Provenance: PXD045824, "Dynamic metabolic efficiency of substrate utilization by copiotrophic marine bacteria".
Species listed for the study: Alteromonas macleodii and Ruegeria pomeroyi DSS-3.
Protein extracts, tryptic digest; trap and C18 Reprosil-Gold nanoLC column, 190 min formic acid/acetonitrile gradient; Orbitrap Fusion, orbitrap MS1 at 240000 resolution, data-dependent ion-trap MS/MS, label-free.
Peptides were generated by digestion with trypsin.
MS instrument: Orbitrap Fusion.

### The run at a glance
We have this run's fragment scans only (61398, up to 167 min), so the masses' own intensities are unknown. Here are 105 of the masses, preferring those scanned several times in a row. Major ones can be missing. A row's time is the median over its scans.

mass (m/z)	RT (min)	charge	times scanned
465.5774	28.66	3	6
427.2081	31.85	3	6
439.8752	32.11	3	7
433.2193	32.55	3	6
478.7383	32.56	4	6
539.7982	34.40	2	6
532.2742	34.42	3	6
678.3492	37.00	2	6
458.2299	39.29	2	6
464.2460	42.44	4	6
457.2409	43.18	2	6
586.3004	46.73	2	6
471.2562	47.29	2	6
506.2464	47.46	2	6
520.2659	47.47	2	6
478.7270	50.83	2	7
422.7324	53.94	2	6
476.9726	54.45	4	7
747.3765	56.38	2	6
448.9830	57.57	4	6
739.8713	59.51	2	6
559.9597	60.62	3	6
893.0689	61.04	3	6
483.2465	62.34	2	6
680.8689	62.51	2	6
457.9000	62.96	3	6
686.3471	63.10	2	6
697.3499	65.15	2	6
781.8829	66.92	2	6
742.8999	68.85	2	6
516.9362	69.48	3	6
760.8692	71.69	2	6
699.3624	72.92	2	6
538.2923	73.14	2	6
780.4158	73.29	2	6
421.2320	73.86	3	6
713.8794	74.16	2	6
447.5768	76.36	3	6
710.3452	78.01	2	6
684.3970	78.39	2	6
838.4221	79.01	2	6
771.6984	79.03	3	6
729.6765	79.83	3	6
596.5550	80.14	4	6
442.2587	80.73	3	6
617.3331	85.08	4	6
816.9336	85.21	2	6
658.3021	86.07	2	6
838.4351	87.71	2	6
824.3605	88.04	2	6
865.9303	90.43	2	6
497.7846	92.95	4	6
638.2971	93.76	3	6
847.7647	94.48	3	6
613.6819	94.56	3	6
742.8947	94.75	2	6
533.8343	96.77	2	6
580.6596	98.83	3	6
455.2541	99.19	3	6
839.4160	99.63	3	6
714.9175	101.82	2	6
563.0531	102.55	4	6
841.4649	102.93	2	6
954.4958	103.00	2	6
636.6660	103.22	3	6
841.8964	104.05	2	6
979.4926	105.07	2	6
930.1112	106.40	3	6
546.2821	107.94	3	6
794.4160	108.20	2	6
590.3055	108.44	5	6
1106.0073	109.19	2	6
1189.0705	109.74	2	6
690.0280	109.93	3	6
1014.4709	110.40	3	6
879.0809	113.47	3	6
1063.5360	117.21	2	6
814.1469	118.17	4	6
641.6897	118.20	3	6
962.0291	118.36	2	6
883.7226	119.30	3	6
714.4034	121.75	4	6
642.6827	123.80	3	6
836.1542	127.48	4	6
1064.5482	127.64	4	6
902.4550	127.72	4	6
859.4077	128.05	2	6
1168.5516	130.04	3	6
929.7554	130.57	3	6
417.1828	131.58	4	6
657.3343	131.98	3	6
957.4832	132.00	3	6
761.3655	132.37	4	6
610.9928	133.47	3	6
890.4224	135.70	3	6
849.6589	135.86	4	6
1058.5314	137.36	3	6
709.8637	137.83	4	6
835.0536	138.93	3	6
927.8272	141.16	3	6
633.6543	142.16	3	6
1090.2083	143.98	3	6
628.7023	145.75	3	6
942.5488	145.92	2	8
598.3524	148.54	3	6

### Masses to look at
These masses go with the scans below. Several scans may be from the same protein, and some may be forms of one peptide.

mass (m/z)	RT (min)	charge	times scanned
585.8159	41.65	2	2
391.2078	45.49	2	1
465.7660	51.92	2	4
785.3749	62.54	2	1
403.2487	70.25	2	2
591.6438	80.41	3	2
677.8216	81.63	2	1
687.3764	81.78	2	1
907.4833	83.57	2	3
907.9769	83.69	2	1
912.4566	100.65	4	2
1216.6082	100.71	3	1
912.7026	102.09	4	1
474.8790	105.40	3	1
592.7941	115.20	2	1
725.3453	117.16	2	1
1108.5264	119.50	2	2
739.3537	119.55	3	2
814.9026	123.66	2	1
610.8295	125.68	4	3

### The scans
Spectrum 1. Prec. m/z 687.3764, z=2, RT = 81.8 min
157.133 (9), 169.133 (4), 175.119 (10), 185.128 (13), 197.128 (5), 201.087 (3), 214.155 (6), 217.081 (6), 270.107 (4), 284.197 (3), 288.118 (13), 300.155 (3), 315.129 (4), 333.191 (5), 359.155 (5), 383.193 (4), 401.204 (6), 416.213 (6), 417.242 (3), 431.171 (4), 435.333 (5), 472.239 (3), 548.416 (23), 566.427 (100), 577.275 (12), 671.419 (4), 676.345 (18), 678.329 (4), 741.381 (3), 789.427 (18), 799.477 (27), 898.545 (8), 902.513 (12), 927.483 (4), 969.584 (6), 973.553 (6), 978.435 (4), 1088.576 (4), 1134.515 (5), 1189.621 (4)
Peptide: LATDALIVC(cam)NGVK
Est. probability: 0.99
Source protein: Arginine decarboxylase (speA, Q5LVU3)
Peak identities: 157.133: a_2, 185.128: b_2, 270.107: int(ATD-H2O), 288.118: int(ATD), 300.155: int(DAL), 359.155: int(ATDA), 383.193: b_4-H2O, 401.204: b_4, 417.242: y_4, 431.171: int(VC(cam)NG), 472.239: b_5, 577.275: y_5, 676.345: y_6, 789.427: y_7, 902.513: y_8, 973.553: y_9, 1088.576: y_10, 1189.621: y_11
Apparently also in the isolation window: QLGVDLDSVC(cam)GGR, 2+, precursor 688.33. Ions: 175.119: y_1, 741.381: b_7, 927.483: b_9, 978.435: y_9, 1134.515: y_11

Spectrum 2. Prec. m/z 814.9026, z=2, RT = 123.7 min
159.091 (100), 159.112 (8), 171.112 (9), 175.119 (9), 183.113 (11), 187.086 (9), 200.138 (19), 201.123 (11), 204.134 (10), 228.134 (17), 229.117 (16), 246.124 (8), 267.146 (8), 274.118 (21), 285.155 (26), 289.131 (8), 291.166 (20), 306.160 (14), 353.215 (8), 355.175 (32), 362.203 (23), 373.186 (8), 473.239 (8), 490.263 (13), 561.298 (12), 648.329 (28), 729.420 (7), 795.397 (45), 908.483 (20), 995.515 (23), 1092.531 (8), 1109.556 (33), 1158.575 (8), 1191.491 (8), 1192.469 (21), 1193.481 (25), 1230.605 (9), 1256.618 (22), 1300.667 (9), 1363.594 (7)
Peptide: VSWFNSLFSAQASGK
Est. probability: 0.99
Source protein: Uncharacterized protein (SPO3587, Q5LMH6)
Peak identities: 159.091: Imm-W, 159.112: a_2, 183.113: int(SL-H2O), 201.123: int(SL), 204.134: y_2, 246.124: int(SW-CO), 274.118: int(SW), 291.166: y_3, 355.175: b_3-H2O, 362.203: y_4, 373.186: b_3, 473.239: y_5-NH3, 490.263: y_5, 561.298: y_6, 648.329: y_7, 795.397: y_8, 908.483: y_9, 995.515: y_10, 1092.531: y_11-NH3, 1109.556: y_11, 1256.618: y_12

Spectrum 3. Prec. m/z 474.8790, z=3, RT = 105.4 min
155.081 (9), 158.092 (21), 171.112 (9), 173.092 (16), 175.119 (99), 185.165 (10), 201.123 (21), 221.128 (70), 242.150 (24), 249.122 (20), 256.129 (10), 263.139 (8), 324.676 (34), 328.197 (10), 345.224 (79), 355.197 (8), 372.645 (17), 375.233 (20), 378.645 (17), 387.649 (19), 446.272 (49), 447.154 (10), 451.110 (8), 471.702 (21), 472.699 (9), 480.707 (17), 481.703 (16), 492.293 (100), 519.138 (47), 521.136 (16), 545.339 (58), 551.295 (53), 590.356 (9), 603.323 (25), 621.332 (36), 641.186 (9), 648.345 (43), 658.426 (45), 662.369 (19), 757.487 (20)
Peptide: none found
Some peaks fit a peptide that may have been co-isolated: AGIAPSAVVLVATVR, 3+, precursor 475.29. Ions: 175.119: y_1, 242.150: b_3, 375.233: y_3, 446.272: y_4, 545.339: y_5, 658.426: y_6

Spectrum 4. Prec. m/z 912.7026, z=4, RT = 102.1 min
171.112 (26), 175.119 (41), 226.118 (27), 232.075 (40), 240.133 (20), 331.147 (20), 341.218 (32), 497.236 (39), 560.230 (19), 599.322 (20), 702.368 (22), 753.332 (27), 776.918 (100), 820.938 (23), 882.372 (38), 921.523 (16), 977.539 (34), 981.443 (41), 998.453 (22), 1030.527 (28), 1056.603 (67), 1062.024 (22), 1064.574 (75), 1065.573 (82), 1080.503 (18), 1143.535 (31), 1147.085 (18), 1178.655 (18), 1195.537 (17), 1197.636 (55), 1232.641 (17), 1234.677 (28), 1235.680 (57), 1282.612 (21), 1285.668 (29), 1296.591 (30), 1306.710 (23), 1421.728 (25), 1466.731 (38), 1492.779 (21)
Peptide: TNDTGAPQTEGLGLGLGGEN(deam)GLKPGDPVALDQHYVR
Est. probability: 0.55
Source protein: Uncharacterized protein (SPO3587, Q5LMH6), if the peptide is right
Peak identities: 175.119: y_1, 560.230: b_6, 599.322: y_10++, 702.368: y_5, 1062.024: y_20++, 1147.085: y_22++, 1197.636: y_10, 1466.731: y_13

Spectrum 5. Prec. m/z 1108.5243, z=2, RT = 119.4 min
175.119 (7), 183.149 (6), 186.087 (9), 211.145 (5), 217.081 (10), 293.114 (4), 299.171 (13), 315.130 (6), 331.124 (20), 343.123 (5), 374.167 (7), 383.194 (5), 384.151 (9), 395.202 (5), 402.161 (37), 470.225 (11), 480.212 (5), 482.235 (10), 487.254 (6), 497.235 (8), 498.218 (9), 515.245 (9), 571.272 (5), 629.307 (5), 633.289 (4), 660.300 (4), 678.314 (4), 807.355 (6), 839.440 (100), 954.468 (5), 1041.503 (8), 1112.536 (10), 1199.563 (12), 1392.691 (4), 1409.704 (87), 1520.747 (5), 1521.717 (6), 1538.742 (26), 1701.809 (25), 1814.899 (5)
Peptide: SENALYEPLSASDPLFSGYR
Est. probability: 0.99
Source protein: Uncharacterized protein (SPO3587, Q5LMH6)
Peak identities: 175.119: y_1, 183.149: int(PL-CO), 186.087: int(NA), 211.145: int(PL), 217.081: b_2, 293.114: int(YE), 299.171: int(NAL), 315.130: int(ENA), 331.124: b_3, 374.167: a_4, 384.151: b_4-H2O, 395.202: y_3, 402.161: b_4, 482.235: y_4, 487.254: a_5, 497.235: b_5-H2O, 498.218: b_5-NH3, 515.245: b_5, 571.272: int(PLSASD), 629.307: y_5, 660.300: b_6-H2O, 678.314: b_6, 807.355: b_7, 839.440: y_7, 954.468: y_8, 1041.503: y_9, 1112.536: y_10, 1199.563: y_11, 1409.704: y_13, 1520.747: y_14-H2O, 1521.717: y_14-NH3, 1538.742: y_14, 1701.809: y_15, 1814.899: y_16

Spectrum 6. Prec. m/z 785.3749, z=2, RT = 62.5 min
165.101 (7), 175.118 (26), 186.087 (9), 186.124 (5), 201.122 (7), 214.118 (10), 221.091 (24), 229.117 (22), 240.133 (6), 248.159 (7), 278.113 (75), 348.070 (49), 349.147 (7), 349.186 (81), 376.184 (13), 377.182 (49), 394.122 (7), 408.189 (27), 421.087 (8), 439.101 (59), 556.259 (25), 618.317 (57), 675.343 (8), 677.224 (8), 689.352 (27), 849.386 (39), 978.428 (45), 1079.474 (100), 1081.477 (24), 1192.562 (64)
Peptide: YGGVITEC(cam)APSTSAR as its M+1 isotope
Est. probability: 0.90
Peak identities: 175.118: y_1, 214.118: int(GGV), 221.091: b_2, 278.113: b_3, 349.186: a_4, 377.182: b_4, 618.317: y_6, 689.352: y_7, 849.386: y_8, 978.428: y_9, 1079.474: y_10, 1192.562: y_11

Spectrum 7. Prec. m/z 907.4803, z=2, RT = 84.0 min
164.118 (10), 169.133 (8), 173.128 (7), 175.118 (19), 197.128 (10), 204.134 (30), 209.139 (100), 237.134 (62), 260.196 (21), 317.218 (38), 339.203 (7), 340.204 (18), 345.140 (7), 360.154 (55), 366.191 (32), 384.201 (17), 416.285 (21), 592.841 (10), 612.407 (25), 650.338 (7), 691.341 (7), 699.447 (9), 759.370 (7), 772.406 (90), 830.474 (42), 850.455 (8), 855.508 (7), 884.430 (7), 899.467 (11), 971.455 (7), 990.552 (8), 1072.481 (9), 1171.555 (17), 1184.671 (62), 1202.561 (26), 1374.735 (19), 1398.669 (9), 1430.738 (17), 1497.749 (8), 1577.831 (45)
Peptide: HVFGPGGTAQYSPVVLGK
Est. probability: 0.90
Source protein: Uncharacterized protein (SPO3587, Q5LMH6)
Peak identities: 169.133: int(PV-CO), 197.128: int(PV), 204.134: y_2, 209.139: a_2, 237.134: b_2, 317.218: y_3, 366.191: b_3-H2O, 384.201: b_3, 416.285: y_4, 612.407: y_6, 699.447: y_7, 990.552: y_9, 1202.561: b_12, 1398.669: b_14, 1497.749: b_15, 1577.831: y_16

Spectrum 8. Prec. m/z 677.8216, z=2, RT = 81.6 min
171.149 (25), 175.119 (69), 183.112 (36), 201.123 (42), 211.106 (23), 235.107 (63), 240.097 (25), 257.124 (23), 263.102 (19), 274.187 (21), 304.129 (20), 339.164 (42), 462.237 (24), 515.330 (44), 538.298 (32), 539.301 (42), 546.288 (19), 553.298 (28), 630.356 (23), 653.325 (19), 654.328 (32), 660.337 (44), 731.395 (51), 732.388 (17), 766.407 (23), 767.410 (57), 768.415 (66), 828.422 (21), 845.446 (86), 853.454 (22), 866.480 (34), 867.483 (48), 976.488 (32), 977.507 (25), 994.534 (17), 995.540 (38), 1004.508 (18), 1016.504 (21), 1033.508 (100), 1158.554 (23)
Peptide: SSFGMNTDQLVR
Est. probability: 0.99
Source protein: Arginine decarboxylase (speA, Q5LVU3)
Peak identities: 175.119: y_1, 274.187: y_2, 304.129: b_3-H2O, 515.330: y_4, 630.356: y_5, 828.422: y_7-NH3, 845.446: y_7, 976.488: y_8, 1033.508: y_9

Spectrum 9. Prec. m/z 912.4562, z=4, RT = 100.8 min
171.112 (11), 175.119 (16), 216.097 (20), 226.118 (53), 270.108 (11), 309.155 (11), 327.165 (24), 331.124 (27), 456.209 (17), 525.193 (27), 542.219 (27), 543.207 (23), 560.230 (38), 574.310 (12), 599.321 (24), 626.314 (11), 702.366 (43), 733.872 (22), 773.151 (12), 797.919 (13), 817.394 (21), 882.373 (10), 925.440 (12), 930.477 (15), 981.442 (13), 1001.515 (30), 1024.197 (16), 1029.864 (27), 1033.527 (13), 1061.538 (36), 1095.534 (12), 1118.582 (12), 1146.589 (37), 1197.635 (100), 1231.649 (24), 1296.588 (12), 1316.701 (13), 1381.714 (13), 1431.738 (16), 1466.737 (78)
Peptide: TNDTGAPQTEGLGLGLGGENGLKPGDPVALDQHYVR
Est. probability: 0.90
Source protein: Uncharacterized protein (SPO3587, Q5LMH6)
Peak identities: 171.112: int(GL), 175.119: y_1, 216.097: b_2, 226.118: int(PQ), 270.108: int(PGD), 309.155: int(PQT-H2O), 327.165: int(PQT), 331.124: b_3, 456.209: int(PQTE), 542.219: b_6-H2O, 543.207: b_6-NH3, 560.230: b_6, 574.310: y_4, 599.321: y_10++, 626.314: int(PQTEGL), 702.366: y_5, 733.872: y_13++, 797.919: y_14++, 817.394: y_6, 930.477: y_7, 1001.515: y_8, 1029.864: y_30+++, 1061.538: y_20++, 1146.589: y_22++, 1197.635: y_10, 1231.649: y_24++, 1316.701: y_26++, 1431.738: y_28++, 1466.737: y_13

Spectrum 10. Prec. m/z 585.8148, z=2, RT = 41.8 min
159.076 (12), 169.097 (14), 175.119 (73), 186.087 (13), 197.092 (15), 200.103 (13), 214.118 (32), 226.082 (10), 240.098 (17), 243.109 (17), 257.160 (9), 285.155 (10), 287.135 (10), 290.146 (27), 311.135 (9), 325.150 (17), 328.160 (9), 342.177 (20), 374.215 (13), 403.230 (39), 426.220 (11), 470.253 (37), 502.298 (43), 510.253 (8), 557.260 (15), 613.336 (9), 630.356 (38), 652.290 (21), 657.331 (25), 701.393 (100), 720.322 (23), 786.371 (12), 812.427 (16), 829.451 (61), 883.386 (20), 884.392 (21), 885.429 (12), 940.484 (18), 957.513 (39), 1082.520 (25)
Peptide: VNQQAQVIDR
Est. probability: 0.99
Source protein: Arginine decarboxylase (speA, Q5LVU3)
Peak identities: 175.119: y_1, 197.092: b_2-NH3, 200.103: int(QA), 214.118: b_2, 243.109: int(NQ), 290.146: y_2, 325.150: b_3-NH3, 328.160: int(QQA), 342.177: b_3, 403.230: y_3, 470.253: y_8-H2O++, 502.298: y_4, 630.356: y_5, 701.393: y_6, 812.427: y_7-NH3, 829.451: y_7, 940.484: y_8-NH3, 957.513: y_8
Apparently also in the isolation window: SAQYYMNHR, 2+, precursor 585.26. Ions: 159.076: b_2, 287.135: b_3, 426.220: y_3, 557.260: y_4, 720.322: y_5, 883.386: y_6

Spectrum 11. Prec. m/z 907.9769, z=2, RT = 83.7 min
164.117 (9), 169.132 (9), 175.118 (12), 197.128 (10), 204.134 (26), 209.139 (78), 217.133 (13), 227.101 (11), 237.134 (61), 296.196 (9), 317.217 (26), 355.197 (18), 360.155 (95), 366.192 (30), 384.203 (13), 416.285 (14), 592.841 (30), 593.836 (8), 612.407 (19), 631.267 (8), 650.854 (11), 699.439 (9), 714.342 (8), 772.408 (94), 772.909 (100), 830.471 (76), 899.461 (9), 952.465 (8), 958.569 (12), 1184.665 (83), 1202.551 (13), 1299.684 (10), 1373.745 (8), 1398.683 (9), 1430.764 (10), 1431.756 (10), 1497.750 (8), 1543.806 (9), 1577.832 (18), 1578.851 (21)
Peptide: HVFGPGGTAQYSPVVLGK as its M+1 isotope
Est. probability: 0.90
Source protein: Uncharacterized protein (SPO3587, Q5LMH6)
Peak identities: 204.134: y_2, 209.139: a_2, 237.134: b_2, 296.196: int(PVV), 317.217: y_3, 366.192: b_3-H2O, 384.203: b_3, 416.285: y_4, 612.407: y_6, 699.439: y_7, 952.465: b_10, 1202.551: b_12, 1373.745: y_14, 1398.683: b_14, 1430.764: y_15, 1431.756: y_15 M+1, 1497.750: b_15, 1577.832: y_16

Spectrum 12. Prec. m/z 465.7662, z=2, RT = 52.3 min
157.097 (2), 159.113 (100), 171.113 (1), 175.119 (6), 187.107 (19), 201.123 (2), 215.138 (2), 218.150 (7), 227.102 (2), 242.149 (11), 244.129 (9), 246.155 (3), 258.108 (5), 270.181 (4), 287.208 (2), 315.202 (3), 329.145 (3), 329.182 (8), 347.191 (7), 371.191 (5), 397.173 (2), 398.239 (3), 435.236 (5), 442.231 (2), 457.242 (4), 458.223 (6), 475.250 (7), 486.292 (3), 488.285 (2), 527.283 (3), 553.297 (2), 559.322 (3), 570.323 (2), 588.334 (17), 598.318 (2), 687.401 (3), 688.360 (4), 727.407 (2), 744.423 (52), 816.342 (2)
Peptide: SVGVLQEAK
Est. probability: 0.99
Source protein: Uncharacterized protein (SPO3587, Q5LMH6)
Peak identities: 157.097: int(VG), 159.113: a_2, 187.107: b_2, 201.123: y_2-NH3, 218.150: y_2, 244.129: b_3, 258.108: int(QE), 270.181: int(GVL), 329.145: int(QEA), 329.182: y_3-H2O, 347.191: y_3, 398.239: int(GVLQ), 457.242: y_4-H2O, 458.223: y_4-NH3, 475.250: y_4, 570.323: y_5-H2O, 588.334: y_5, 687.401: y_6, 744.423: y_7
Apparently also in the isolation window: AAVEALEAR, 2+, precursor 465.25. Ions: 175.119: y_1, 242.149: b_3, 246.155: y_2, 371.191: b_4, 442.231: b_5, 488.285: y_4, 559.322: y_5, 688.360: y_6

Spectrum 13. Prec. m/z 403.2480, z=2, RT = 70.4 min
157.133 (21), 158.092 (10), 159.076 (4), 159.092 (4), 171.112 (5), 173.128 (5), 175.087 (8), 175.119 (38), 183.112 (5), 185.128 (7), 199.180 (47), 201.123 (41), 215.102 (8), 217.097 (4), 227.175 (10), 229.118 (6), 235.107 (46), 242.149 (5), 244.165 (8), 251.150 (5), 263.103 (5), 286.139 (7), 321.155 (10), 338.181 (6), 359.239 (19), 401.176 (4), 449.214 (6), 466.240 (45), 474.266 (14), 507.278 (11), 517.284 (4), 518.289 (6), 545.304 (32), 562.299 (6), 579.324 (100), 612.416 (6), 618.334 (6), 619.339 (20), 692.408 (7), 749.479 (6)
Peptide: LIIGAYR
Est. probability: 0.99
Source protein: Arginine decarboxylase (speA, Q5LVU3)
Peak identities: 158.092: y_1-NH3, 171.112: int(IG), 175.119: y_1, 199.180: a_2, 227.175: b_2, 235.107: int(AY), 242.149: int(IGA), 321.155: y_2-NH3, 338.181: y_2, 449.214: y_4-NH3, 466.240: y_4, 562.299: y_5-NH3, 579.324: y_5, 692.408: y_6

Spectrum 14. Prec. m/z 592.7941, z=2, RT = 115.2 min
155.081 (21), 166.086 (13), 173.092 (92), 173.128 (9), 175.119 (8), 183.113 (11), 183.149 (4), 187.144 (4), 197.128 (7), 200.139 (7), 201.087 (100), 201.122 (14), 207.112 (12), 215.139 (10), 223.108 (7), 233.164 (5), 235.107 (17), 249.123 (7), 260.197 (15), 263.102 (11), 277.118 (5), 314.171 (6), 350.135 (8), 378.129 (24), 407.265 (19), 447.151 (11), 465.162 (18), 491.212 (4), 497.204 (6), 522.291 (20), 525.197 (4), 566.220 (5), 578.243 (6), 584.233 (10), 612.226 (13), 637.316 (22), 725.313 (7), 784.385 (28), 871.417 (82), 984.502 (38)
Peptide: AEISFDDFLK
Est. probability: 0.99
Source protein: Chaperonin csaA (csaA, Q5LUZ0)
Peak identities: 173.092: a_2, 173.128: int(IS-CO), 183.113: int(IS-H2O), 201.087: b_2, 201.122: int(IS), 207.112: int(SF-CO), 235.107: int(SF), 260.197: y_2, 263.102: int(FD), 314.171: b_3, 350.135: int(SFD), 378.129: int(FDD), 407.265: y_3, 465.162: int(SFDD), 491.212: int(DDFL), 522.291: y_4, 525.197: int(FDDF), 637.316: y_5, 784.385: y_6, 871.417: y_7, 984.502: y_8

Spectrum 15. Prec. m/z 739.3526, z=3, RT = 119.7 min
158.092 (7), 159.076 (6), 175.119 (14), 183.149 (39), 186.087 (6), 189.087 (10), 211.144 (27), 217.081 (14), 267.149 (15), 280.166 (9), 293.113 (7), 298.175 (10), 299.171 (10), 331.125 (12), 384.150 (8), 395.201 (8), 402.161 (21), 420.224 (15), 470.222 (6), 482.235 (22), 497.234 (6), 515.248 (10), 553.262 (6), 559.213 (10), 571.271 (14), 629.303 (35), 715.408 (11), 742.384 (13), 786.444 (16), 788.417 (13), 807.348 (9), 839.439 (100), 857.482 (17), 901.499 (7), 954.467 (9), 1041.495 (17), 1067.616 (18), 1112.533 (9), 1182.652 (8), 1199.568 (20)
The same neutral mass as scan 5, in a different charge state and at about the same time. Recurring here: scan 5's y_3, y_4, y_5, y_7, y_8, y_9, y_10 and y_11.
Peptide: SENALYEPLSASDPLFSGYR
Est. probability: 0.99
Source protein: Uncharacterized protein (SPO3587, Q5LMH6)
Peak identities: 158.092: y_1-NH3, 159.076: int(SA), 175.119: y_1, 183.149: int(PL-CO), 186.087: int(NA), 189.087: a_2, 211.144: int(PL), 217.081: b_2, 280.166: int(PLS-H2O), 293.113: int(YE), 298.175: int(PLS), 299.171: int(NAL), 331.125: b_3, 384.150: b_4-H2O, 395.201: y_3, 402.161: b_4, 420.224: y_7++, 482.235: y_4, 497.234: b_5-H2O, 515.248: b_5, 571.271: int(PLSASD), 629.303: y_5, 742.384: y_6, 807.348: b_7, 839.439: y_7, 954.467: y_8, 1041.495: y_9, 1112.533: y_10, 1199.568: y_11

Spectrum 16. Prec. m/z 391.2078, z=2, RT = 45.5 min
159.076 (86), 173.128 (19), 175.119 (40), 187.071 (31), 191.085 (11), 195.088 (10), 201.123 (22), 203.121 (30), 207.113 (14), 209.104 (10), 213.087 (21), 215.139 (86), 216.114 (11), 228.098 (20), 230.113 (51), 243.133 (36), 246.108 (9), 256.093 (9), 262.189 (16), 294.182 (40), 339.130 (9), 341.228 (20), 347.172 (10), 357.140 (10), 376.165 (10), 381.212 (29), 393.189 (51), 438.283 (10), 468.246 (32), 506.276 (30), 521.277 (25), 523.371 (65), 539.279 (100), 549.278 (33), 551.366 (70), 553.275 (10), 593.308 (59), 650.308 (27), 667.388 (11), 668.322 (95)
Peptide: IEASSFK
Est. probability: 0.99
Source protein: Uncharacterized protein (SPO3587, Q5LMH6)
Peak identities: 215.139: a_2, 228.098: int(ASS-H2O), 243.133: b_2, 246.108: int(ASS), 294.182: y_2, 381.212: y_3, 468.246: y_4, 521.277: y_5-H2O, 539.279: y_5, 650.308: y_6-H2O, 668.322: y_6

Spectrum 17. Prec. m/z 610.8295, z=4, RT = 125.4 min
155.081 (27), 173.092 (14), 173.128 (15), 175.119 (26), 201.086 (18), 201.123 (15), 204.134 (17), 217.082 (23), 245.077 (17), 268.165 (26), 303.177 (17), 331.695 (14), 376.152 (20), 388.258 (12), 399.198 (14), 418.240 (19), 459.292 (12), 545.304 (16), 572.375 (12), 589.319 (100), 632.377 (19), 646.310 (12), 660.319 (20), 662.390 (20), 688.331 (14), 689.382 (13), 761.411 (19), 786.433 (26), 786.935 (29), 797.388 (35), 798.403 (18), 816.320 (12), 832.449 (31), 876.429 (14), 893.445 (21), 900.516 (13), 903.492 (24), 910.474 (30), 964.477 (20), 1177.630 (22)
Peptide: NPLRPEADAVSLPGILHDLEQR
Est. probability: 0.90
Source protein: Arginine decarboxylase (speA, Q5LVU3)
Peak identities: 155.081: int(PG), 173.092: int(EA-CO), 173.128: int(SL-CO), 175.119: y_1, 201.086: int(EA), 201.123: int(SL), 268.165: int(LPG), 303.177: y_2, 399.198: y_6++, 545.304: y_4, 589.319: y_10++, 689.382: y_12++, 797.388: y_6, 893.445: b_8, 910.474: y_7, 964.477: b_9, 1177.630: y_10

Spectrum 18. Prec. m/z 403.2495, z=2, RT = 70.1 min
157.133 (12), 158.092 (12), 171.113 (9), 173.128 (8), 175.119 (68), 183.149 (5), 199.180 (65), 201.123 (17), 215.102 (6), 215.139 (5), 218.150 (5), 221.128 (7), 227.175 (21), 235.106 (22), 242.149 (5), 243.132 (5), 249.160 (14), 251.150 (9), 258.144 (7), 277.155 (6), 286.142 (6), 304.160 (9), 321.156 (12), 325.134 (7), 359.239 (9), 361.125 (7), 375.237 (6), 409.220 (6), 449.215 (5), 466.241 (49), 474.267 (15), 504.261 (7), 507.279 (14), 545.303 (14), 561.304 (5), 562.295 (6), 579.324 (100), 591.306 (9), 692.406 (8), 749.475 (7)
Same precursor as scan 13 and at about the same time. Shared peaks include that scan's b_2, y_1, y_4, y_5 and y_6.
Peptide: LIIGAYR
Est. probability: 0.99
Source protein: Arginine decarboxylase (speA, Q5LVU3)
Peak identities: 158.092: y_1-NH3, 171.113: int(IG), 175.119: y_1, 199.180: a_2, 227.175: b_2, 235.106: int(AY), 242.149: int(IGA), 321.156: y_2-NH3, 409.220: y_3, 449.215: y_4-NH3, 466.241: y_4, 562.295: y_5-NH3, 579.324: y_5, 692.406: y_6

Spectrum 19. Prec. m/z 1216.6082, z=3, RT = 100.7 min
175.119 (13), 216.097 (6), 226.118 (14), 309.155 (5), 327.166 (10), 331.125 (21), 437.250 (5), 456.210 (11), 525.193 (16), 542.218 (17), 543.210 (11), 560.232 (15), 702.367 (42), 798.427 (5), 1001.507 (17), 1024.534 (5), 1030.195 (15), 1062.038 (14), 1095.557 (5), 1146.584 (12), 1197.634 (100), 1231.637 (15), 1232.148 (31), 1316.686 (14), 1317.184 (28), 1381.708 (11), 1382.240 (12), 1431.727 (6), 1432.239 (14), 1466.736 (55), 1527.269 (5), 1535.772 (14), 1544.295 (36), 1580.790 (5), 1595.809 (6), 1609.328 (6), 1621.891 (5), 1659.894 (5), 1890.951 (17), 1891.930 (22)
Peptide: TNDTGAPQTEGLGLGLGGENGLKPGDPVALDQHYVR as its M+1 isotope
Est. probability: 0.90
Source protein: Uncharacterized protein (SPO3587, Q5LMH6)
Peak identities: 175.119: y_1, 216.097: b_2, 226.118: int(PQ), 309.155: int(PQT-H2O), 327.166: int(PQT), 331.125: b_3, 437.250: y_3, 456.210: int(PQTE), 542.218: b_6-H2O, 543.210: b_6-NH3, 560.232: b_6, 702.367: y_5, 1001.507: y_8, 1146.584: y_22++, 1197.634: y_10, 1231.637: y_24++, 1232.148: y_24++ M+1, 1316.686: y_26++, 1317.184: y_26++ M+1, 1431.727: y_28++, 1432.239: y_28++ M+1, 1466.736: y_13, 1535.772: y_30-NH3++, 1544.295: y_30++

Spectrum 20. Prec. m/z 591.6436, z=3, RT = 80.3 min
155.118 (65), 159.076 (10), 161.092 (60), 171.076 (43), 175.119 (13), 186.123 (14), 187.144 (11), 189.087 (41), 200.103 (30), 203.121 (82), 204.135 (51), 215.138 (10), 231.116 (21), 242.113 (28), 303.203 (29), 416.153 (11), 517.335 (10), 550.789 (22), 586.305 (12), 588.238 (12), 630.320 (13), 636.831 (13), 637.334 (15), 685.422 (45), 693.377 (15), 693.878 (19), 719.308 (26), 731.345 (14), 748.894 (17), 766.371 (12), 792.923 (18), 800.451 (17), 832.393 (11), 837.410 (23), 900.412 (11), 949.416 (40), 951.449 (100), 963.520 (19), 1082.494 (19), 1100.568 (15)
Peptide: TSAQITAHYDPATLVGK
Est. probability: 0.99
Source protein: Chaperonin csaA (csaA, Q5LUZ0)
Peak identities: 159.076: int(SA), 161.092: a_2, 171.076: b_2-H2O, 186.123: y_2-H2O, 187.144: int(IT-CO), 189.087: b_2, 200.103: int(AQ), 204.135: y_2, 215.138: int(IT), 242.113: b_3-H2O, 303.203: y_3, 416.153: int(HYD), 517.335: y_5, 550.789: y_10++, 586.305: y_11++, 636.831: y_12++, 637.334: y_12++ M+1, 685.422: y_7, 693.377: y_13++, 693.878: y_13++ M+1, 748.894: y_14-NH3++, 792.923: y_15++, 800.451: y_8, 963.520: y_9, 1100.568: y_10
Apparently also in the isolation window: VMNADRFDLT, 2+, precursor 591.28. Ions: 231.116: b_2, 766.371: y_6, 837.410: y_7, 949.416: b_8, 951.449: y_8, 1082.494: y_9

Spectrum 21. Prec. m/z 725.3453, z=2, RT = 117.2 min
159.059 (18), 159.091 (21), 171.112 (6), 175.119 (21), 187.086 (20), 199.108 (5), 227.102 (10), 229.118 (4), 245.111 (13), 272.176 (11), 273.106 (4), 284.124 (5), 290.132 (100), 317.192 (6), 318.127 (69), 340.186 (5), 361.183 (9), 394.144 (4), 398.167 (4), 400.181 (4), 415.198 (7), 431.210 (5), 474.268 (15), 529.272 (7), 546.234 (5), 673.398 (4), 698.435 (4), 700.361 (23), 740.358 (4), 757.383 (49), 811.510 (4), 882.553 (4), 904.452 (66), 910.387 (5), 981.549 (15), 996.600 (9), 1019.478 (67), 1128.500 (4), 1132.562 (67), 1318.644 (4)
Peptide: MWIDFGPEIGER
Est. probability: 0.99
Source protein: Chaperonin csaA (csaA, Q5LUZ0)
Peak identities: 159.091: Imm-W, 171.112: int(IG), 175.119: y_1, 199.108: int(PE-CO), 227.102: int(PE), 229.118: int(ID), 284.124: int(GPE), 290.132: a_2, 318.127: b_2, 340.186: int(PEI), 361.183: y_3, 415.198: int(WID), 431.210: b_3, 474.268: y_4, 546.234: b_4, 700.361: y_6, 740.358: y_7-NH3, 757.383: y_7, 904.452: y_8, 1019.478: y_9, 1132.562: y_10, 1318.644: y_11

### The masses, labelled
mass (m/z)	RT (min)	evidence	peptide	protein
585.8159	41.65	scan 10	VNQQAQVIDR	speA
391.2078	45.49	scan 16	IEASSFK	Uncharacterized protein (Q5LMH6)
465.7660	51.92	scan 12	SVGVLQEAK	Uncharacterized protein (Q5LMH6)
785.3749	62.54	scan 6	YGGVITEC(cam)APSTSAR as its M+1 isotope	-
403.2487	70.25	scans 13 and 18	LIIGAYR	speA
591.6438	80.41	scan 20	TSAQITAHYDPATLVGK	csaA
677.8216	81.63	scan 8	SSFGMNTDQLVR	speA
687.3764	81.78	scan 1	LATDALIVC(cam)NGVK	speA
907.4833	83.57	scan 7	HVFGPGGTAQYSPVVLGK	Uncharacterized protein (Q5LMH6)
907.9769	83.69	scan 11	HVFGPGGTAQYSPVVLGK as its M+1 isotope	Uncharacterized protein (Q5LMH6)
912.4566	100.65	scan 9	TNDTGAPQTEGLGLGLGGENGLKPGDPVALDQHYVR	Uncharacterized protein (Q5LMH6)
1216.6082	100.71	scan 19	TNDTGAPQTEGLGLGLGGENGLKPGDPVALDQHYVR as its M+1 isotope	Uncharacterized protein (Q5LMH6)
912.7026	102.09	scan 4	TNDTGAPQTEGLGLGLGGEN(deam)GLKPGDPVALDQHYVR (uncertain)	Uncharacterized protein (Q5LMH6), if the peptide is right
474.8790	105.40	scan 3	unknown	-
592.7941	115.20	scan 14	AEISFDDFLK	csaA
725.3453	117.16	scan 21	MWIDFGPEIGER	csaA
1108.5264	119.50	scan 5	SENALYEPLSASDPLFSGYR	Uncharacterized protein (Q5LMH6)
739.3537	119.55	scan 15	SENALYEPLSASDPLFSGYR	Uncharacterized protein (Q5LMH6)
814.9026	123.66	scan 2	VSWFNSLFSAQASGK	Uncharacterized protein (Q5LMH6)
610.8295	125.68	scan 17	NPLRPEADAVSLPGILHDLEQR	speA

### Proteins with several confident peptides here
- Scans 1, 8, 10, 13, 17 and 18: 5 peptides of Arginine decarboxylase (speA, Q5LVU3). These scans cover residues 66-87, 133-142, 170-182, 248-259 and 645-651 of its 661 residues.
- Scans 2, 5, 7, 9, 11, 12, 15, 16 and 19: 6 peptides of Uncharacterized protein (SPO3587, Q5LMH6). These scans cover residues 2-21, 24-59, 71-94, 116-122 and 184-201 of its 209 residues. Scan 4 may belong here too.
- Scans 14, 20 and 21: 3 peptides of Chaperonin csaA (csaA, Q5LUZ0). These scans cover residues 2-11, 35-46 and 48-64 of its 112 residues.